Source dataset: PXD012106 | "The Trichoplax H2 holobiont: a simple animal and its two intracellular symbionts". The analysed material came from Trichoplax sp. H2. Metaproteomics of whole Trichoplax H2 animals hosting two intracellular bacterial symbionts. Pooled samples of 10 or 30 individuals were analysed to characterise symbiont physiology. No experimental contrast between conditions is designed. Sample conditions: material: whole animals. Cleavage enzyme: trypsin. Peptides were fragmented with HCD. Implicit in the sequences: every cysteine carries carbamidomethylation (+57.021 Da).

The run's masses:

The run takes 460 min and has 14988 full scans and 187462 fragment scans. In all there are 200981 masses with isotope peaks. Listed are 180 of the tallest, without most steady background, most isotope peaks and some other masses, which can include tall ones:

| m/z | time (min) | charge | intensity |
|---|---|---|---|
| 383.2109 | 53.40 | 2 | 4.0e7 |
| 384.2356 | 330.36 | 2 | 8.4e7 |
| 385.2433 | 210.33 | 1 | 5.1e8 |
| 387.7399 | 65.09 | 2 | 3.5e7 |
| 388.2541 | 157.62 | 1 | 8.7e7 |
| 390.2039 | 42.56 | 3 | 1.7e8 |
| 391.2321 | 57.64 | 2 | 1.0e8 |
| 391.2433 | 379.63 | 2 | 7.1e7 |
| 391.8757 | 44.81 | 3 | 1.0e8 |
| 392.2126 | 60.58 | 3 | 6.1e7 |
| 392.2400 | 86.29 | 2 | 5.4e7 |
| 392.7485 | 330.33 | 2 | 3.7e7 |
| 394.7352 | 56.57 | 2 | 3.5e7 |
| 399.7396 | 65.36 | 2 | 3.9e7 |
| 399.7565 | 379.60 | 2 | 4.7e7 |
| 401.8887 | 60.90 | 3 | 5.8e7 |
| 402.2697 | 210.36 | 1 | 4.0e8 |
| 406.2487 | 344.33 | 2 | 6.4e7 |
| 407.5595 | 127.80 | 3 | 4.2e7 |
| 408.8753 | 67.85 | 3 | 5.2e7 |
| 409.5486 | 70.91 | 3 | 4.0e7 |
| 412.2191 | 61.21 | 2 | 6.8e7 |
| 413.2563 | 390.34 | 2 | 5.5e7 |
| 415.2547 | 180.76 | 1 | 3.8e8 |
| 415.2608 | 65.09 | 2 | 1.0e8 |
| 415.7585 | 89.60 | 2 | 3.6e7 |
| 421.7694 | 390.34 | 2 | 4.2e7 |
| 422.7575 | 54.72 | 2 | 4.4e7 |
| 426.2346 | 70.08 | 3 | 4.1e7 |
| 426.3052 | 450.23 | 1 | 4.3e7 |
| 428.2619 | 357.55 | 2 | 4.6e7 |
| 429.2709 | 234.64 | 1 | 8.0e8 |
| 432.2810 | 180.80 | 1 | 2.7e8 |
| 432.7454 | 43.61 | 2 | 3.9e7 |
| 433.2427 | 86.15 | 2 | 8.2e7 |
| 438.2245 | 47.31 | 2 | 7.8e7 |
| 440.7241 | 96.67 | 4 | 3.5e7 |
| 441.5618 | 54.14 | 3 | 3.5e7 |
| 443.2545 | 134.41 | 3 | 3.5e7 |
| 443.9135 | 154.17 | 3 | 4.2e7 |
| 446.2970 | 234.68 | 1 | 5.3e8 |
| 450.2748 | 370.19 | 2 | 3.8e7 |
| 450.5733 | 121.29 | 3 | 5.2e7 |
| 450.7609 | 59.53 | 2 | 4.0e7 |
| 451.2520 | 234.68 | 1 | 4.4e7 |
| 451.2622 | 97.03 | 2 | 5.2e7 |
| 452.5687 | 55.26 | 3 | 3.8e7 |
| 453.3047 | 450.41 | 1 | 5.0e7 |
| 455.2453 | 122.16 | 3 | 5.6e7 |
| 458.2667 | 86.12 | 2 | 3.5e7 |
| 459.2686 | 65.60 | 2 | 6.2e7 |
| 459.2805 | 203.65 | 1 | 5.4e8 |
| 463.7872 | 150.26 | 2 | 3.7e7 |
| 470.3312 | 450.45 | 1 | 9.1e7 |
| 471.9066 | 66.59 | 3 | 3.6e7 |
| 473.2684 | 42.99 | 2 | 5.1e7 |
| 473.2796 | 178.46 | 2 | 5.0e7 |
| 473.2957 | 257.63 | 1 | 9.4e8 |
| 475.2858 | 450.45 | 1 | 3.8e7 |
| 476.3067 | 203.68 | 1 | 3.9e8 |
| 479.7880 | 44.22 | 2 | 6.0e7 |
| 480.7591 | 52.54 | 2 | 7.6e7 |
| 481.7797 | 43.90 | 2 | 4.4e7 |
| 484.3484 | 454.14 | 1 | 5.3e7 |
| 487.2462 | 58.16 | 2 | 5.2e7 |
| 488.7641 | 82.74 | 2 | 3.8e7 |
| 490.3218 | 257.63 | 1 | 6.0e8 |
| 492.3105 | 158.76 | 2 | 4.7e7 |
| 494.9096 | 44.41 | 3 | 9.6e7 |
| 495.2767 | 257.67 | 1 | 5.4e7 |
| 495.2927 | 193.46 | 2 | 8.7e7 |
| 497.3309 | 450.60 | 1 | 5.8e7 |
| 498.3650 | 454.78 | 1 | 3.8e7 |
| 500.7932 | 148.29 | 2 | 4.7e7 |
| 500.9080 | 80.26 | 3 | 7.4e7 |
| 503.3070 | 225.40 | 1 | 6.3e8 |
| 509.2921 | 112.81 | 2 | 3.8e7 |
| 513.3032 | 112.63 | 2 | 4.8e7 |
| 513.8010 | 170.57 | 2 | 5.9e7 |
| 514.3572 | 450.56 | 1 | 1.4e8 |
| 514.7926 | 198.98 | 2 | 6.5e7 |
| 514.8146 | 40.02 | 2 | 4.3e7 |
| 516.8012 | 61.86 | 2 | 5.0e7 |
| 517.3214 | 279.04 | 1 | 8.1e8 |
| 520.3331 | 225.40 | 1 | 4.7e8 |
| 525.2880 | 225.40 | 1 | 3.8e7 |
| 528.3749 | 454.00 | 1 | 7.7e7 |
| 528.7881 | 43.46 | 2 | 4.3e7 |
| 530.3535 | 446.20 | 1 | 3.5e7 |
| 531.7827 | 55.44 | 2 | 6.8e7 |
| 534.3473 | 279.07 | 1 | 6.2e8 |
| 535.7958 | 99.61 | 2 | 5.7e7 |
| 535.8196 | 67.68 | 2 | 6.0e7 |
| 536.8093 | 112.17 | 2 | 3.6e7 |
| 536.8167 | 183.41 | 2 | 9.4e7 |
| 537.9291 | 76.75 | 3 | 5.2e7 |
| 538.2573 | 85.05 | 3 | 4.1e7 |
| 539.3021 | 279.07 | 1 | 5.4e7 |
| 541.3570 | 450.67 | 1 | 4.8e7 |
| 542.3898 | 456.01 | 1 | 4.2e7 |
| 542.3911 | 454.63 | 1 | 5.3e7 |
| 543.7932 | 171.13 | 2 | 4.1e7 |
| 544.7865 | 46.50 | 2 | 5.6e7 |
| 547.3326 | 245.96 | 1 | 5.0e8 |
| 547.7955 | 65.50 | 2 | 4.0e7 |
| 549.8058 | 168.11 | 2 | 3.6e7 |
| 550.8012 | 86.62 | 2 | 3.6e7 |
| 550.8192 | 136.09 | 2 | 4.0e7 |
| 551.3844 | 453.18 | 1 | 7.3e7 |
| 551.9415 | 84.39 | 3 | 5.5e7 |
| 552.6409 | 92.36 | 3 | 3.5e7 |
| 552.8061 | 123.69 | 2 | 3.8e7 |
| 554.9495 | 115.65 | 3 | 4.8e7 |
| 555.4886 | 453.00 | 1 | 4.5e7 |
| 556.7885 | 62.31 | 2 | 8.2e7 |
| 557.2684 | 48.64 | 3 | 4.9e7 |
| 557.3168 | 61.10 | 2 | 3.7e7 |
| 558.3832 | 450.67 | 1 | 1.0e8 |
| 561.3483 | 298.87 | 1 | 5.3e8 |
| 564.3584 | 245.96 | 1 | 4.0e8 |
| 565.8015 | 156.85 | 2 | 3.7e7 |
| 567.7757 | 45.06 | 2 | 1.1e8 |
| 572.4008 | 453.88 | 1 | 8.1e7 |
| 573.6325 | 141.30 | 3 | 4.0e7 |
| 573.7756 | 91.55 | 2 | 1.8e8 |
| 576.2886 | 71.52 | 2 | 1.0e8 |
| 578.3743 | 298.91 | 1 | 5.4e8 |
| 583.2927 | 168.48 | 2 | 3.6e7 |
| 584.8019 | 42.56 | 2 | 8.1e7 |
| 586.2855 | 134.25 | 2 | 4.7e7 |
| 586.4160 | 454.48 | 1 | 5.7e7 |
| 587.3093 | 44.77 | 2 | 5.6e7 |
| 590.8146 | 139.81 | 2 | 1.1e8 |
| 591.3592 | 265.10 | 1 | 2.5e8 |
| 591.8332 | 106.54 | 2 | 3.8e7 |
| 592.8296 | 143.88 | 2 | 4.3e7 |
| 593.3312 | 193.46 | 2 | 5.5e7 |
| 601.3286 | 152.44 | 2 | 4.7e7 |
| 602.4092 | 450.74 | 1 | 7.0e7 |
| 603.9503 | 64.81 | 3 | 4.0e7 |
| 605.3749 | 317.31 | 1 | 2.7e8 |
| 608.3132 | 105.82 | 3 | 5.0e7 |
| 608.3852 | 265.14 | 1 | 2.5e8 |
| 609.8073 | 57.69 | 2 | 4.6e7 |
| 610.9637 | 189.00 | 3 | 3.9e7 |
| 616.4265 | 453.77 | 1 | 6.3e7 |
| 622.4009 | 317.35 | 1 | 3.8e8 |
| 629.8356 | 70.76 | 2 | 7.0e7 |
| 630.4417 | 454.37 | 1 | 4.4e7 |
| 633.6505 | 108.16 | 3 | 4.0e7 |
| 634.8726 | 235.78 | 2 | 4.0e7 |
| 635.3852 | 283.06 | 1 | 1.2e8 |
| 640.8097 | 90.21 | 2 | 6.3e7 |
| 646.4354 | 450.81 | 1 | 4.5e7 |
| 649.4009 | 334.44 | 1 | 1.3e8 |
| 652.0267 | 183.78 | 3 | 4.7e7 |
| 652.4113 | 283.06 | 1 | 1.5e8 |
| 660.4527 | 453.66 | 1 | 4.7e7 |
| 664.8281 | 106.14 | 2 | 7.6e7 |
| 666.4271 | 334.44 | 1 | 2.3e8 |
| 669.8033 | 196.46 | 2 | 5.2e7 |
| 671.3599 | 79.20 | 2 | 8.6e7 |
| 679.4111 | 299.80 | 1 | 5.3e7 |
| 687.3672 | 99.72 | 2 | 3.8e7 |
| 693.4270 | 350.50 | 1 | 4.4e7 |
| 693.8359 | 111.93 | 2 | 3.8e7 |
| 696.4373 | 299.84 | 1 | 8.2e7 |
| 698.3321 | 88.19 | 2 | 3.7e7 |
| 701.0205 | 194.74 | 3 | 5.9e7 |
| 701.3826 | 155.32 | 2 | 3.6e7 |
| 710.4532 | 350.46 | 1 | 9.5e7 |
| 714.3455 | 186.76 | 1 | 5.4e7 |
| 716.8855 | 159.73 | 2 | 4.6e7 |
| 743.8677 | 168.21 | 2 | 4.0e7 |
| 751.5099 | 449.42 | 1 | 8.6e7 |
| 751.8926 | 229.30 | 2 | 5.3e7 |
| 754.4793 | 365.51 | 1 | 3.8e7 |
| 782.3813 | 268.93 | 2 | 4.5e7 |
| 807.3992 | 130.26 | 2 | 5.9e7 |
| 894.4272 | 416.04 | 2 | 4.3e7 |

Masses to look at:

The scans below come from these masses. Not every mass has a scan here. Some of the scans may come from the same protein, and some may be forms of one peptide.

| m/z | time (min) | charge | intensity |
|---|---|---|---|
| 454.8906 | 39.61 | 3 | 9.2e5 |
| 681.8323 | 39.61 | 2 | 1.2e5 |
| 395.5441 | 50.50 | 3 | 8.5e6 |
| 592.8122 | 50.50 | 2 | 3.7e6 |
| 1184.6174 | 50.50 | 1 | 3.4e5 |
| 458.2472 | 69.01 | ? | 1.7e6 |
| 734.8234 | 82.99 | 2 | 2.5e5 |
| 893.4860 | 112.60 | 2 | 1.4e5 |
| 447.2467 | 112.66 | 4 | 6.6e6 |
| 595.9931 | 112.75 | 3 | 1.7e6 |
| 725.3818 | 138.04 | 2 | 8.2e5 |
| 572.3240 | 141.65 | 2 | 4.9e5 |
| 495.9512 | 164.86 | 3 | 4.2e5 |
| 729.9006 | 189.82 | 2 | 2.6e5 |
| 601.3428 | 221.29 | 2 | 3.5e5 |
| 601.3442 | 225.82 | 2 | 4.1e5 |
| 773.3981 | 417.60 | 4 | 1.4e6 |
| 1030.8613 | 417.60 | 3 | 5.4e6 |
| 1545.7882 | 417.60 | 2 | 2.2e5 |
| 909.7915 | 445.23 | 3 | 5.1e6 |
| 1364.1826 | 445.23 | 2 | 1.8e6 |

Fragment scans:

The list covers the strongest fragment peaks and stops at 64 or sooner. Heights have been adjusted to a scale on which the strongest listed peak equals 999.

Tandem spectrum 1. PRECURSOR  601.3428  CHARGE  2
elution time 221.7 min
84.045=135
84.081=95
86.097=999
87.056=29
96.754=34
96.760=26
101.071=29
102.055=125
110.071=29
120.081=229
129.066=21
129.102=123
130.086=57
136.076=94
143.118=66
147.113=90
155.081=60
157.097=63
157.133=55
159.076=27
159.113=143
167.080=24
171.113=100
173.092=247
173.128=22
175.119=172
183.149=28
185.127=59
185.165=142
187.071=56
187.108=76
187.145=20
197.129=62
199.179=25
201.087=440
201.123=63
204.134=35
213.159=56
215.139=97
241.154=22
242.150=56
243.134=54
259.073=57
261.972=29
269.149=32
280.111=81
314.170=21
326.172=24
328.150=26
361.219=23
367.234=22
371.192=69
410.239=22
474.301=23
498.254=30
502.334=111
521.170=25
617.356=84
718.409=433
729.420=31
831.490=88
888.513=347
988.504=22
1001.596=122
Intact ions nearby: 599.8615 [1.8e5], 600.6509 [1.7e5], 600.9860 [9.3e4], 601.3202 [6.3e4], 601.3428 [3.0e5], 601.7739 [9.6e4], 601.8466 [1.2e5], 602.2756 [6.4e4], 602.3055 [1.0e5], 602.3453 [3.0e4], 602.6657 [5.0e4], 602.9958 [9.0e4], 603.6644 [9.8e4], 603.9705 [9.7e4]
Sequence: AELGITDTLIR
Confidence in the match: almost certain
Source protein: cystathionine gamma-lyase (TRIADDRAFT_36312, B3S3W7, Trichoplax adhaerens)
Peak labels:
175.119 y1
502.334 y4
617.356 y5
718.409 y6
831.490 y7
888.513 y8
1001.596 y9
201.087 b2
314.170 b3
371.192 b4
173.092 a2
143.118 LG-28 internal
171.113 LG internal
187.145 IT-28 internal
197.129 IT-18 internal
215.139 IT internal
243.134 EL internal
84.045 imm(E-18)
86.097 imm(L/I)
102.055 imm(E)

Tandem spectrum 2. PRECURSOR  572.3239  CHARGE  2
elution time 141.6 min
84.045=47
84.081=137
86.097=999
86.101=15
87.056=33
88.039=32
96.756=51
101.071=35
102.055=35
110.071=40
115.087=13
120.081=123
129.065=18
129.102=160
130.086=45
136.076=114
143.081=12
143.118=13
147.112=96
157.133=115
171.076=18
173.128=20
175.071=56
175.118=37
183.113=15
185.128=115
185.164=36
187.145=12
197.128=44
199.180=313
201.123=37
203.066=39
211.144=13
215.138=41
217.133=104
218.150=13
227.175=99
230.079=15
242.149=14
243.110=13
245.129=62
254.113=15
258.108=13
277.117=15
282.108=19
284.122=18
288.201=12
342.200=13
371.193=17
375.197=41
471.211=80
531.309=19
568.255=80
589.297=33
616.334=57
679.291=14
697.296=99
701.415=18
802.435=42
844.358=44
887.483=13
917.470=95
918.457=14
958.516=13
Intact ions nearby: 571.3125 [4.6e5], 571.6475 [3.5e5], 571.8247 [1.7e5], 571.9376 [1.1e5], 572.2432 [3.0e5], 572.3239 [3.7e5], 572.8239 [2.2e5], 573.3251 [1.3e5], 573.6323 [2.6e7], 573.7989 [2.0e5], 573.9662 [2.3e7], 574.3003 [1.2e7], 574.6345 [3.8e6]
Sequence: LLDSVLQNNK
Confidence in the match: about even
Source protein: Small-subunit processome Utp12 domain-containing protein (TRIADDRAFT_51818, B3RKZ1, Trichoplax adhaerens), if the peptide is right
Peak labels:
147.112 y1
375.197 y3
616.334 y5
802.435 y7
917.470 y8
227.175 b2
342.200 b3
129.102 y1-18
130.086 y1-17
199.180 a2
175.071 DS-28 internal
203.066 DS internal
242.149 LQ internal
243.110 QN internal
84.045 imm(Q-17)
84.081 imm(K-17)
86.097 imm(L/I)
87.056 imm(N)
88.039 imm(D)
101.071 imm(Q)

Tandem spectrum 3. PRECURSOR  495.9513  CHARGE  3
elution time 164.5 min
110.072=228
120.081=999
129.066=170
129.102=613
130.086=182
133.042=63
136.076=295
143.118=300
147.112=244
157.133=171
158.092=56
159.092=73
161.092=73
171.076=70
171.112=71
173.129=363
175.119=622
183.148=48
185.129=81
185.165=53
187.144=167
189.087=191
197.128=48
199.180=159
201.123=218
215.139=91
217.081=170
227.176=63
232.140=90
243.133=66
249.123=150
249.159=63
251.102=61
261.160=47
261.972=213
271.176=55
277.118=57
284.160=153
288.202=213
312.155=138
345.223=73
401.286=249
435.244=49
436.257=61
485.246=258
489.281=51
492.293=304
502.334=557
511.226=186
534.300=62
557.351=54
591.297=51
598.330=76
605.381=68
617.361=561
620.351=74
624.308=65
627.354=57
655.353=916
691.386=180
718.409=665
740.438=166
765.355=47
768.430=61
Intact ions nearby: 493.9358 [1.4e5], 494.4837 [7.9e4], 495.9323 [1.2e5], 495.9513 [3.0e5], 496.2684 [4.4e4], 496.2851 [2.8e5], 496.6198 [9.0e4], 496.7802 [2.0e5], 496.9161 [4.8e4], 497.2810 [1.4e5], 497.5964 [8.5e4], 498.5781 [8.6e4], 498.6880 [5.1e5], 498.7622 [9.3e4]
Relative to scan 1, this peptide measures about 284.16 Da heavier. Shared peaks include scan 1's y1, y4, y5 and y6. Moved by the same mass: scan 1's b2 to 485.246 (b4 here), b3 to 598.330 (b5 here), b4 to 655.353 (b6 here).
Sequence: QRAELGITDTLIR
Confidence in the match: almost certain
Source protein: cystathionine gamma-lyase (TRIADDRAFT_36312, B3S3W7, Trichoplax adhaerens)
Peak labels:
175.119 y1
288.202 y2
401.286 y3
502.334 y4
617.361 y5
718.409 y6
485.246 b4
598.330 b5
655.353 b6
768.430 b7
435.244 b8^2
158.092 y1-17
271.176 y2-17
492.293 y9-18^2
627.354 a6
740.438 a7

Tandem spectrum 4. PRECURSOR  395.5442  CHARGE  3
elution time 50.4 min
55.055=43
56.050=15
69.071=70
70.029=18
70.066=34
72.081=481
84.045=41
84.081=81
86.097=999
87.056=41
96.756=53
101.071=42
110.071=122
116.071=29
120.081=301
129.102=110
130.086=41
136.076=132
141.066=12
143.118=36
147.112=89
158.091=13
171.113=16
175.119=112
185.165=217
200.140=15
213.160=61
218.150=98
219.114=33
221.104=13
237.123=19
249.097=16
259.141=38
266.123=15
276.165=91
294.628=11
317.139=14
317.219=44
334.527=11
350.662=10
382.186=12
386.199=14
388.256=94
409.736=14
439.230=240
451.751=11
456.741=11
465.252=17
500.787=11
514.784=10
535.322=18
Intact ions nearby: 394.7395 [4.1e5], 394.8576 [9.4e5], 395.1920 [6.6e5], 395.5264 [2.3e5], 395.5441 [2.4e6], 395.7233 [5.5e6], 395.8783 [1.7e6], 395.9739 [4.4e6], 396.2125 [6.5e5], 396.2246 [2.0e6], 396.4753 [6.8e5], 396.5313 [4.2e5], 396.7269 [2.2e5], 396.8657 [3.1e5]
Sequence: QHQANAFAVAK
Confidence in the match: almost certain
Source protein: cystathionine gamma-lyase (TRIADDRAFT_36312, B3S3W7, Trichoplax adhaerens)
Peak labels:
147.112 y1
218.150 y2
317.219 y3
388.256 y4
535.322 y5
266.123 b2
129.102 y1-18
130.086 y1-17
200.140 y2-18
249.097 b2-17
317.139 b6-17^2
101.071 a1
72.081 imm(V)
84.045 imm(Q-17)
84.081 imm(K-17)
87.056 imm(N)
110.071 imm(H)
120.081 imm(F)

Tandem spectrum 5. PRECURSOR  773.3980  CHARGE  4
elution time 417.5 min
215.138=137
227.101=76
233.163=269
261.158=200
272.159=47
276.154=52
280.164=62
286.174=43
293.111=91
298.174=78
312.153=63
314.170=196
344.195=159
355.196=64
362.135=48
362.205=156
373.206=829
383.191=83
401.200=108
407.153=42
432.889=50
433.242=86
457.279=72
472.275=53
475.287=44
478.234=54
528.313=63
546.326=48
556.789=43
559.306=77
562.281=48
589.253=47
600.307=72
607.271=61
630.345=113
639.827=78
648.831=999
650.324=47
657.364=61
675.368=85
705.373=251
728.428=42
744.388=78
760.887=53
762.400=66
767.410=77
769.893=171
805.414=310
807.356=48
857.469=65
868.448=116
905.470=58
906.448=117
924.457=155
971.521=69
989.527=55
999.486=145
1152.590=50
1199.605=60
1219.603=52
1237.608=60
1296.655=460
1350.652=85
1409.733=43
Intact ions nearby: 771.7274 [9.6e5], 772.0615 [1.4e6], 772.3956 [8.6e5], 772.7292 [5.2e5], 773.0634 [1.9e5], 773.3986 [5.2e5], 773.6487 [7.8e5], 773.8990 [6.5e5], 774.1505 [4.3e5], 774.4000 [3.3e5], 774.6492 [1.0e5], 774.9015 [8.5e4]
Sequence: IFTLAESLGGYESLAELPSLMTHASVPEK
Confidence in the match: almost certain
Source protein: cystathionine gamma-lyase (TRIADDRAFT_36312, B3S3W7, Trichoplax adhaerens)
Peak labels:
276.154 y2
373.206 y3
472.275 y4
559.306 y5
630.345 y6
868.448 y8
999.486 y9
556.789 y10^2
1199.605 y11
600.307 y11^2
1296.655 y12
648.831 y12^2
432.889 y12^3
1409.733 y13
705.373 y13^2
769.893 y14^2
805.414 y15^2
905.470 y17^2
261.158 b2
362.205 b3
475.287 b4
546.326 b5
675.368 b6
762.400 b7
989.527 b10
1152.590 b11
355.196 y3-18
639.827 y12-18^2
760.887 y14-18^2
344.195 b3-18
457.279 b4-18
528.313 b5-18
657.364 b6-18
744.388 b7-18
857.469 b8-18
971.521 b10-18
1350.652 b13-18
233.163 a2
215.138 TL internal
227.101 PE internal
272.159 SLA internal
280.164 LPS-18 internal
286.174 TLA internal
293.111 YE internal
298.174 LPS internal
314.170 LAE internal
401.200 LAES internal
407.153 GGYE internal
433.242 FTLA internal

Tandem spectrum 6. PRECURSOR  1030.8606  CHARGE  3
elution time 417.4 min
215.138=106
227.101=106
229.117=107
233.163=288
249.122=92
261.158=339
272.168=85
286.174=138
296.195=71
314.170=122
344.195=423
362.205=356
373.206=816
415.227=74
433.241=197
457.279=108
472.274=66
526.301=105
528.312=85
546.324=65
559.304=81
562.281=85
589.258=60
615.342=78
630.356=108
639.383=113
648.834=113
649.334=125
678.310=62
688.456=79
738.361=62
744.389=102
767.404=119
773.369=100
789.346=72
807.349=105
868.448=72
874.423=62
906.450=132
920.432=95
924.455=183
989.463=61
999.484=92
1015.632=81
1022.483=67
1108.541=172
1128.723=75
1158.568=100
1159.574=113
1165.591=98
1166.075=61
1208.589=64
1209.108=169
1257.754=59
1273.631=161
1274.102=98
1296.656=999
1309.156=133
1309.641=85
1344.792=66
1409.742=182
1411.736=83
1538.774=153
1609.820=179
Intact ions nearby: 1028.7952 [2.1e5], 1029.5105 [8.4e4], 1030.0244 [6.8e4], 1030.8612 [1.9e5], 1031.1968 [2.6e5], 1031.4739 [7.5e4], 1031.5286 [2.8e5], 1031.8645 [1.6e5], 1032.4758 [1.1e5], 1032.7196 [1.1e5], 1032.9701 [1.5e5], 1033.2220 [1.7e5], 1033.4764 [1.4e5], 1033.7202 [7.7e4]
The same neutral mass as scan 5, at another charge and at about the same time. Recurring here: scan 5's y3, y4, y5, y8, y9, y12, y12^2 and y13.
Sequence: IFTLAESLGGYESLAELPSLMTHASVPEK
Confidence in the match: almost certain
Source protein: cystathionine gamma-lyase (TRIADDRAFT_36312, B3S3W7, Trichoplax adhaerens)
Peak labels:
373.206 y3
472.274 y4
559.304 y5
767.404 y7
868.448 y8
999.484 y9
1296.656 y12
648.834 y12^2
1409.742 y13
1538.774 y14
1609.820 y15
1108.541 y21^2
1208.589 y23^2
261.158 b2
362.205 b3
546.324 b5
344.195 b3-18
457.279 b4-18
528.312 b5-18
744.389 b7-18
233.163 a2
215.138 TL internal
227.101 PE internal
249.122 FT internal
286.174 TLA internal
314.170 LAE internal
433.241 FTLA internal
649.334 y12^2 M+1

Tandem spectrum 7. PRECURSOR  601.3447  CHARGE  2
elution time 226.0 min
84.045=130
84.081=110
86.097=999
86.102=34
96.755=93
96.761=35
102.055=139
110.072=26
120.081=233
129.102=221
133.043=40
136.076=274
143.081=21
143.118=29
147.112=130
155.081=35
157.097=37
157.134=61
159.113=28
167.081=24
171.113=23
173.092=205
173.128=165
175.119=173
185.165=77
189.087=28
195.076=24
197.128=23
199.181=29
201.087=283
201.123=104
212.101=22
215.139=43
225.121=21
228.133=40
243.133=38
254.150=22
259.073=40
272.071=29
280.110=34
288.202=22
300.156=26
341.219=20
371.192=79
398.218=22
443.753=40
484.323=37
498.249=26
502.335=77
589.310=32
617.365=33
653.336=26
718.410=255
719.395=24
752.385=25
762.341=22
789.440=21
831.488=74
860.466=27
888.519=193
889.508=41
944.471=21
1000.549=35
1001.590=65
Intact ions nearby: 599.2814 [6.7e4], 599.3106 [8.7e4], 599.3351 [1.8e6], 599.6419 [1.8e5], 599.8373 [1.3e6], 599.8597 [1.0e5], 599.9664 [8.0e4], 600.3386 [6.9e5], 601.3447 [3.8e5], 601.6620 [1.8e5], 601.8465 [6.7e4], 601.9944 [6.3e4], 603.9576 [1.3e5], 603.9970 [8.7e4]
The same precursor as scan 1, but 4 min later. The peaks in common include scan 1's b4, y1, y4, y5, y6, y7, y8 and y9.
Sequence: AELGITDTLIR
Confidence in the match: almost certain
Source protein: cystathionine gamma-lyase (TRIADDRAFT_36312, B3S3W7, Trichoplax adhaerens)
Peak labels:
175.119 y1
288.202 y2
502.335 y4
617.365 y5
718.410 y6
831.488 y7
888.519 y8
1001.590 y9
201.087 b2
371.192 b4
484.323 y4-18
173.092 a2
143.118 LG-28 internal
171.113 LG internal
197.128 IT-18 internal
215.139 IT internal
225.121 EL-18 internal
243.133 EL internal
300.156 ELG internal
84.045 imm(E-18)
86.097 imm(L/I)
102.055 imm(E)

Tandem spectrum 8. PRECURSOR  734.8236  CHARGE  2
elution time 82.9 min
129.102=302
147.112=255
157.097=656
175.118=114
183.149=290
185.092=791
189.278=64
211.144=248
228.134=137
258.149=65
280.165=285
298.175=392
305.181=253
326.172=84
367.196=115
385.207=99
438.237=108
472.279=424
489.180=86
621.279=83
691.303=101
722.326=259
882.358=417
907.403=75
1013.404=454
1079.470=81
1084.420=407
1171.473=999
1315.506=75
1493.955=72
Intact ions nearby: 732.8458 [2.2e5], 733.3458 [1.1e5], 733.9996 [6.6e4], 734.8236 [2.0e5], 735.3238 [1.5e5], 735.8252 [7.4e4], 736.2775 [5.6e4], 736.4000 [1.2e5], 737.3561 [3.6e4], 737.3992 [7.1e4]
Sequence: SPISAMCTNSDGTK
Confidence in the match: almost certain
Source protein: Small-subunit processome Utp12 domain-containing protein (TRIADDRAFT_51818, B3RKZ1, Trichoplax adhaerens)
Peak labels:
147.112 y1
305.181 y3
621.279 y6
722.326 y7
882.358 y8
1013.404 y9
1084.420 y10
1171.473 y11
691.303 y13^2
185.092 b2
298.175 b3
385.207 b4
129.102 y1-18
280.165 b3-18
367.196 b4-18
438.237 b5-18
157.097 a2
183.149 PI-28 internal
211.144 PI internal

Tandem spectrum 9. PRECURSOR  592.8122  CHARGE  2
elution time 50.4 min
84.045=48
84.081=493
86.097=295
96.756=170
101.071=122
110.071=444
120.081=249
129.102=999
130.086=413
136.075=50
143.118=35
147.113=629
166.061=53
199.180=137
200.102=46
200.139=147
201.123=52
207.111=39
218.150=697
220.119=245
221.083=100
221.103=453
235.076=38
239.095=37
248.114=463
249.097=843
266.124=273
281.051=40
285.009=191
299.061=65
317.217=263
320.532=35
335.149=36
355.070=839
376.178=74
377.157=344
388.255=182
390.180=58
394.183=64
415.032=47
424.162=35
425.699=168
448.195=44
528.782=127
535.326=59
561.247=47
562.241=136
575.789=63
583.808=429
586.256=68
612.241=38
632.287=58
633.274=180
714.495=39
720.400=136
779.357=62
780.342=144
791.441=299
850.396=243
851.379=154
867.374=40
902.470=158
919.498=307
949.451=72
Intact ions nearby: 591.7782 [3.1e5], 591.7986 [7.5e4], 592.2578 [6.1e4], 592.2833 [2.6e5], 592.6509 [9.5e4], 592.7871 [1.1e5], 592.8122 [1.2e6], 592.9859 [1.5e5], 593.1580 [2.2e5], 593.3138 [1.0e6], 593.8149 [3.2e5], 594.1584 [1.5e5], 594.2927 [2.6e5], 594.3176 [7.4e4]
The same neutral mass as scan 4, in a different charge state and at about the same time. Shared peaks include scan 4's b2, y1, y2, y3, y4 and y5.
Sequence: QHQANAFAVAK
Confidence in the match: almost certain
Source protein: cystathionine gamma-lyase (TRIADDRAFT_36312, B3S3W7, Trichoplax adhaerens)
Peak labels:
147.113 y1
218.150 y2
317.217 y3
388.255 y4
535.326 y5
720.400 y7
791.441 y8
919.498 y9
528.782 y10^2
266.124 b2
394.183 b3
129.102 y1-18
130.086 y1-17
200.139 y2-18
201.123 y2-17
902.470 y9-17
248.114 b2-18
249.097 b2-17
377.157 b3-17
448.195 b4-17
561.247 b5-18
562.241 b5-17
632.287 b6-18
633.274 b6-17
779.357 b7-18
780.342 b7-17
390.180 b7-18^2
850.396 b8-18
851.379 b8-17
425.699 b8-18^2
101.071 a1
583.808 precursor-18^2
200.102 QA internal
84.045 imm(Q-17)
84.081 imm(K-17)
110.071 imm(H)
120.081 imm(F)

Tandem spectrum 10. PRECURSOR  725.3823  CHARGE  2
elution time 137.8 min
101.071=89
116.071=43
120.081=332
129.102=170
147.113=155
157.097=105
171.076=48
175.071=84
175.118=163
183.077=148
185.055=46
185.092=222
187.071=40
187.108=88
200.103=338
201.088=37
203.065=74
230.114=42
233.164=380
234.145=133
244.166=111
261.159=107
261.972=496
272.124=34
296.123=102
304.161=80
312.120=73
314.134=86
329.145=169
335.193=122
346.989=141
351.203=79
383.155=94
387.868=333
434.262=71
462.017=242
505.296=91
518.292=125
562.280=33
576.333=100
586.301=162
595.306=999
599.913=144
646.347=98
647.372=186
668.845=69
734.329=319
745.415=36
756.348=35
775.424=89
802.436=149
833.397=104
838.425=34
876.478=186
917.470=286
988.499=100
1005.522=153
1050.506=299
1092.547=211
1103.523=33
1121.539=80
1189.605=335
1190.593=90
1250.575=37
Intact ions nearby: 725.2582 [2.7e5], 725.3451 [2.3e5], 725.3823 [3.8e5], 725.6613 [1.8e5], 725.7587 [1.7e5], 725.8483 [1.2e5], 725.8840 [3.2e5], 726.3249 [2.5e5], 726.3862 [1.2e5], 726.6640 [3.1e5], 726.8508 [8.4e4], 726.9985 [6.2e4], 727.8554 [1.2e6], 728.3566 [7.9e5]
Sequence: LFPSETQAAAVTSK
Confidence in the match: almost certain
Source protein: RRM domain-containing protein (TRIADDRAFT_17518, B3S3X3, Trichoplax adhaerens)
Peak labels:
147.113 y1
234.145 y2
335.193 y3
434.262 y4
505.296 y5
576.333 y6
647.372 y7
775.424 y8
876.478 y9
1005.522 y10
1092.547 y11
1189.605 y12
595.306 y12^2
668.845 y13^2
261.159 b2
129.102 y1-18
988.499 y10-17
586.301 y12-18^2
233.164 a2
157.097 PS-28 internal
185.092 PS internal
230.114 TQ internal
296.123 PSE-18 internal
314.134 PSE internal
101.071 imm(Q)
120.081 imm(F)
Probable second peptide in the scan: AQEAPDTGDTIFGK/2 at m/z 725.35, with b2 200.103, b3 329.145, y3 351.203, y8 838.425, y10 1050.506

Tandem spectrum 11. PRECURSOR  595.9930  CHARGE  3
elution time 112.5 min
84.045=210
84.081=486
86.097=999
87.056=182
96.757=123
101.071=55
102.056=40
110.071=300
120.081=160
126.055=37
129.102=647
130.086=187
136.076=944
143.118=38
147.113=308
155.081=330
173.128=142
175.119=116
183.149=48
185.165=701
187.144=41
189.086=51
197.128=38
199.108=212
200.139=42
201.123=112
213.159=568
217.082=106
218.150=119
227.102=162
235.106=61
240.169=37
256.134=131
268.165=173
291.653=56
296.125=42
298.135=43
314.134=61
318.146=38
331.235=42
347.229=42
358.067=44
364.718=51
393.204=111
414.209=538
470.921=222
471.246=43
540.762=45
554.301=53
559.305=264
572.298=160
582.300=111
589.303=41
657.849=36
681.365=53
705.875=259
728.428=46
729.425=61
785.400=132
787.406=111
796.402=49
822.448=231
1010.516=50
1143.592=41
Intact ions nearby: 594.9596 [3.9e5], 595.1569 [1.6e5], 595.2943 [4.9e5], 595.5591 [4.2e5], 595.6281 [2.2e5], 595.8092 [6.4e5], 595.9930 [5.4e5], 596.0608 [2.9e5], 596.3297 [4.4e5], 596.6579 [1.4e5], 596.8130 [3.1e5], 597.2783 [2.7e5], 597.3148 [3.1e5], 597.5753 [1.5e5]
Sequence: VLYPGLPSHPQHEIAK
Confidence in the match: highly likely
Source protein: cystathionine gamma-lyase (TRIADDRAFT_36312, B3S3W7, Trichoplax adhaerens)
Peak labels:
147.113 y1
218.150 y2
331.235 y3
822.448 y7
1143.592 y10
572.298 y10^2
705.875 y13^2
470.921 y13^3
787.406 y14^2
213.159 b2
129.102 y1-18
130.086 y1-17
200.139 y2-18
201.123 y2-17
471.246 y8-18^2
185.165 a2
155.081 PG internal
268.165 PGL internal
318.146 YPG internal
84.045 imm(E-18)
84.081 imm(K-17)
86.097 imm(L/I)
101.071 imm(Q)
102.056 imm(E)
110.071 imm(H)
136.076 imm(Y)

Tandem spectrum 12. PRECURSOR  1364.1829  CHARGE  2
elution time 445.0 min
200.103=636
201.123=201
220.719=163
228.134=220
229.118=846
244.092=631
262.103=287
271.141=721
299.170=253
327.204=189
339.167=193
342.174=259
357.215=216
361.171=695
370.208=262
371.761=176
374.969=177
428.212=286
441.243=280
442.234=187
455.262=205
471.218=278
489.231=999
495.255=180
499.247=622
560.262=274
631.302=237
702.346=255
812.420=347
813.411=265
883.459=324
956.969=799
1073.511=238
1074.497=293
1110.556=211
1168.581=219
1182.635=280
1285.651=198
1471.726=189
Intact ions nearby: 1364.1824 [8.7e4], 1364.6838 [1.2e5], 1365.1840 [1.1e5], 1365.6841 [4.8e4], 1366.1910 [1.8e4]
Sequence: LSVGIEETEDLVADLEQALAAAQVEN
Confidence in the match: highly likely
Source protein: cystathionine gamma-lyase (TRIADDRAFT_36312, B3S3W7, Trichoplax adhaerens)
Peak labels:
262.103 y2
361.171 y3
489.231 y4
560.262 y5
631.302 y6
702.346 y7
201.123 b2
357.215 b4
1073.511 b10
1285.651 b12
1471.726 b14
244.092 y2-18
471.218 y4-18
1168.581 b11-18
271.141 AAQ internal
299.170 AQV internal
327.204 ALAA internal
370.208 AAQV internal
428.212 AQVE internal

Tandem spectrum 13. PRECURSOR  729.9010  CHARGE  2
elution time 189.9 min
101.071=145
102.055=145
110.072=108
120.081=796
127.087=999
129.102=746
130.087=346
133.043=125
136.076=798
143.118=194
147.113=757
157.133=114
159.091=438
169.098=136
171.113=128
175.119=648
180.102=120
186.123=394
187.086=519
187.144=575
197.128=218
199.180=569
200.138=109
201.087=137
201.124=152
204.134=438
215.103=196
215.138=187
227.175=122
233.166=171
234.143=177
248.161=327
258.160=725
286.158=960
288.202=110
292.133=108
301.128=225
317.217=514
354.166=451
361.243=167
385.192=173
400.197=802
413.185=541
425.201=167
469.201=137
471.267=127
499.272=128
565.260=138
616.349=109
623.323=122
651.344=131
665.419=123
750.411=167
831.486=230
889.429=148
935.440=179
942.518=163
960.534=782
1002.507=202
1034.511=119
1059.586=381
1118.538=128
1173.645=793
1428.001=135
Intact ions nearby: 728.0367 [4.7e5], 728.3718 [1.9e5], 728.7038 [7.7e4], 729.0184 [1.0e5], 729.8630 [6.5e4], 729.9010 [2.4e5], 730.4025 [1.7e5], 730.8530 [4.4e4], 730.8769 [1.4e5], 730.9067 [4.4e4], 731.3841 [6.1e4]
Sequence: VWNVETQQILTK
Confidence in the match: almost certain
Source protein: Small-subunit processome Utp12 domain-containing protein (TRIADDRAFT_51818, B3RKZ1, Trichoplax adhaerens)
Peak labels:
147.113 y1
248.161 y2
361.243 y3
831.486 y7
960.534 y8
1059.586 y9
1173.645 y10
286.158 b2
400.197 b3
499.272 b4
129.102 y1-18
130.087 y1-17
942.518 y8-18
258.160 a2
471.267 a4
101.071 imm(Q)
102.055 imm(E)
159.091 imm(W)

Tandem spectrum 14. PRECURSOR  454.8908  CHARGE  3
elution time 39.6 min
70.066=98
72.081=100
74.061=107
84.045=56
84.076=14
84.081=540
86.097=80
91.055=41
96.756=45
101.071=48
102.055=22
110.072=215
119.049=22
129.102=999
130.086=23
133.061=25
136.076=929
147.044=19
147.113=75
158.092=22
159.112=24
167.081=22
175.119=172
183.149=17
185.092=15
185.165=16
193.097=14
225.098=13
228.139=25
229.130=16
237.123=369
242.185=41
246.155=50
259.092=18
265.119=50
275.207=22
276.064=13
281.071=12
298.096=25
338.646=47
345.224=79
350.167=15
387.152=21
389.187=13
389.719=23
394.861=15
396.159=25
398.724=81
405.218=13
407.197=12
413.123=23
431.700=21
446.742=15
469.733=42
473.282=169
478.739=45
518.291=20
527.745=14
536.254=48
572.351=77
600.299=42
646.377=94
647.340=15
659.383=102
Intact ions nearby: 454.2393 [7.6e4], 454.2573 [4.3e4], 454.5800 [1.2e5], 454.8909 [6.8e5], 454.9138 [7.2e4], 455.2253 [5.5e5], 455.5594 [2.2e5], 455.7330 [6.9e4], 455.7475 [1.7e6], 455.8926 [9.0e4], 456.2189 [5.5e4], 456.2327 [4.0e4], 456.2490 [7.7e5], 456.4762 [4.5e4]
Sequence: YKDCHSVQVAR
Confidence in the match: almost certain
Source protein: RRM domain-containing protein (TRIADDRAFT_17518, B3S3X3, Trichoplax adhaerens)
Peak labels:
175.119 y1
246.155 y2
345.224 y3
473.282 y4
572.351 y5
659.383 y6
398.724 y7^2
478.739 y8^2
536.254 y9^2
600.299 y10^2
396.159 b6^2
158.092 y1-17
229.130 y2-17
389.719 y7-18^2
469.733 y8-18^2
527.745 y9-17^2
387.152 b6-18^2
225.098 HS internal
276.064 DC internal
298.096 CH internal
413.123 DCH internal
72.081 imm(V)
84.045 imm(Q-17)
84.081 imm(K-17)
101.071 imm(Q)
110.072 imm(H)
136.076 imm(Y)

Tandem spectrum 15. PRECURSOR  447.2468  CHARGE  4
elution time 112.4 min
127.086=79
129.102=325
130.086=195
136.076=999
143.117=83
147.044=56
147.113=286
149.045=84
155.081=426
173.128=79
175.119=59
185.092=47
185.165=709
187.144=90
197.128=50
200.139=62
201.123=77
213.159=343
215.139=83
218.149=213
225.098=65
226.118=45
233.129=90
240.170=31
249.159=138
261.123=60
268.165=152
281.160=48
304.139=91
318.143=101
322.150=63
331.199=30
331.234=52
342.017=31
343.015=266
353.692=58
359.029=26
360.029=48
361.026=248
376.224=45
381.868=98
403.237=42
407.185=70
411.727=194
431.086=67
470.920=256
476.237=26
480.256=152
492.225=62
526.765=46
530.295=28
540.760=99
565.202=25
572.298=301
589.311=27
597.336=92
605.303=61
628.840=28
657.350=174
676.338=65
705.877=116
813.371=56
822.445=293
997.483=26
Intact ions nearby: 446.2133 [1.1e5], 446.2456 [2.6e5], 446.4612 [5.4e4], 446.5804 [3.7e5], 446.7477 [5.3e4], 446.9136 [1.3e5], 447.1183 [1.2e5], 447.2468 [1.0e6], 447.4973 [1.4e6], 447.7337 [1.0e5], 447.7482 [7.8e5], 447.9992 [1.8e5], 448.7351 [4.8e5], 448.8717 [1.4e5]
The same neutral mass as scan 11, at another charge and at about the same time. Shared peaks include scan 11's b2, y1, y2, y3, y7, y10^2, y13^2 and y13^3.
Sequence: VLYPGLPSHPQHEIAK
Confidence in the match: almost certain
Source protein: cystathionine gamma-lyase (TRIADDRAFT_36312, B3S3W7, Trichoplax adhaerens)
Peak labels:
147.113 y1
218.149 y2
331.234 y3
597.336 y5
822.445 y7
411.727 y7^2
480.256 y8^2
572.298 y10^2
381.868 y10^3
628.840 y11^2
657.350 y12^2
705.877 y13^2
470.920 y13^3
213.159 b2
376.224 b3
530.295 b5
129.102 y1-18
130.086 y1-17
200.139 y2-18
201.123 y2-17
185.165 a2
127.086 PG-28 internal
155.081 PG internal
185.092 PS internal
225.098 SH internal
226.118 PQ internal
233.129 YP-28 internal
261.123 YP internal
268.165 PGL internal
304.139 PSH-18 internal
318.143 YPG internal
322.150 PSH internal
589.311 PGLPSH internal
605.303 PQHEI internal
676.338 PQHEIA internal
136.076 imm(Y)

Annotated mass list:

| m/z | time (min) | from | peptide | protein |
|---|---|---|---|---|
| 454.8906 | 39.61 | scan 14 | YKDCHSVQVAR | RRM domain-containing protein (B3S3X3) |
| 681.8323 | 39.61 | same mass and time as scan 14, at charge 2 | YKDCHSVQVAR | RRM domain-containing protein (B3S3X3) |
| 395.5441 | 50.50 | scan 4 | QHQANAFAVAK | cystathionine gamma-lyase (B3S3W7) |
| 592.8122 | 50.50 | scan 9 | QHQANAFAVAK | cystathionine gamma-lyase (B3S3W7) |
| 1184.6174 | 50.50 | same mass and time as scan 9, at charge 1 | QHQANAFAVAK | cystathionine gamma-lyase (B3S3W7) |
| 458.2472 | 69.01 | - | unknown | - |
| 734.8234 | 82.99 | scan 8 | SPISAMCTNSDGTK | Small-subunit processome Utp12 domain-containing protein (B3RKZ1) |
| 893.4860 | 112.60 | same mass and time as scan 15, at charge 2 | VLYPGLPSHPQHEIAK | cystathionine gamma-lyase (B3S3W7) |
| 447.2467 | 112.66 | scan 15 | VLYPGLPSHPQHEIAK | cystathionine gamma-lyase (B3S3W7) |
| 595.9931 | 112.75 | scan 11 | VLYPGLPSHPQHEIAK | cystathionine gamma-lyase (B3S3W7) |
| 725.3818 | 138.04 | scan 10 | LFPSETQAAAVTSK | RRM domain-containing protein (B3S3X3) |
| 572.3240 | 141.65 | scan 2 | LLDSVLQNNK (uncertain) | Small-subunit processome Utp12 domain-containing protein (B3RKZ1), if the peptide is right |
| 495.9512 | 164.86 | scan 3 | QRAELGITDTLIR | cystathionine gamma-lyase (B3S3W7) |
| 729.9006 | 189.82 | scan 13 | VWNVETQQILTK | Small-subunit processome Utp12 domain-containing protein (B3RKZ1) |
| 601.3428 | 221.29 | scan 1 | AELGITDTLIR | cystathionine gamma-lyase (B3S3W7) |
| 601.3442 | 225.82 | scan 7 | AELGITDTLIR | cystathionine gamma-lyase (B3S3W7) |
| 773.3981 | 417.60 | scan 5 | IFTLAESLGGYESLAELPSLMTHASVPEK | cystathionine gamma-lyase (B3S3W7) |
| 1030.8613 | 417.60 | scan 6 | IFTLAESLGGYESLAELPSLMTHASVPEK | cystathionine gamma-lyase (B3S3W7) |
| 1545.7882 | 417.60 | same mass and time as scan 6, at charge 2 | IFTLAESLGGYESLAELPSLMTHASVPEK | cystathionine gamma-lyase (B3S3W7) |
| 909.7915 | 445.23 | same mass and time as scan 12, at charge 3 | LSVGIEETEDLVADLEQALAAAQVEN | cystathionine gamma-lyase (B3S3W7) |
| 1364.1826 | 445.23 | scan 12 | LSVGIEETEDLVADLEQALAAAQVEN | cystathionine gamma-lyase (B3S3W7) |

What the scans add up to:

- Scans 1, 3, 4, 5, 6, 7, 9, 11, 12 and 15: 6 peptides of cystathionine gamma-lyase (TRIADDRAFT_36312, B3S3W7, Trichoplax adhaerens). These scans cover residues 257-267, 278-293 and 323-390 of its 390 residues.
- Scans 8 and 13: 2 peptides of Small-subunit processome Utp12 domain-containing protein (TRIADDRAFT_51818, B3RKZ1, Trichoplax adhaerens). These scans cover residues 167-180 and 190-201 of its 628 residues. Scan 2 may belong here too.
- Scans 10 and 14: 2 peptides of RRM domain-containing protein (TRIADDRAFT_17518, B3S3X3, Trichoplax adhaerens). These scans cover residues 33-46 and 52-62 of its 82 residues.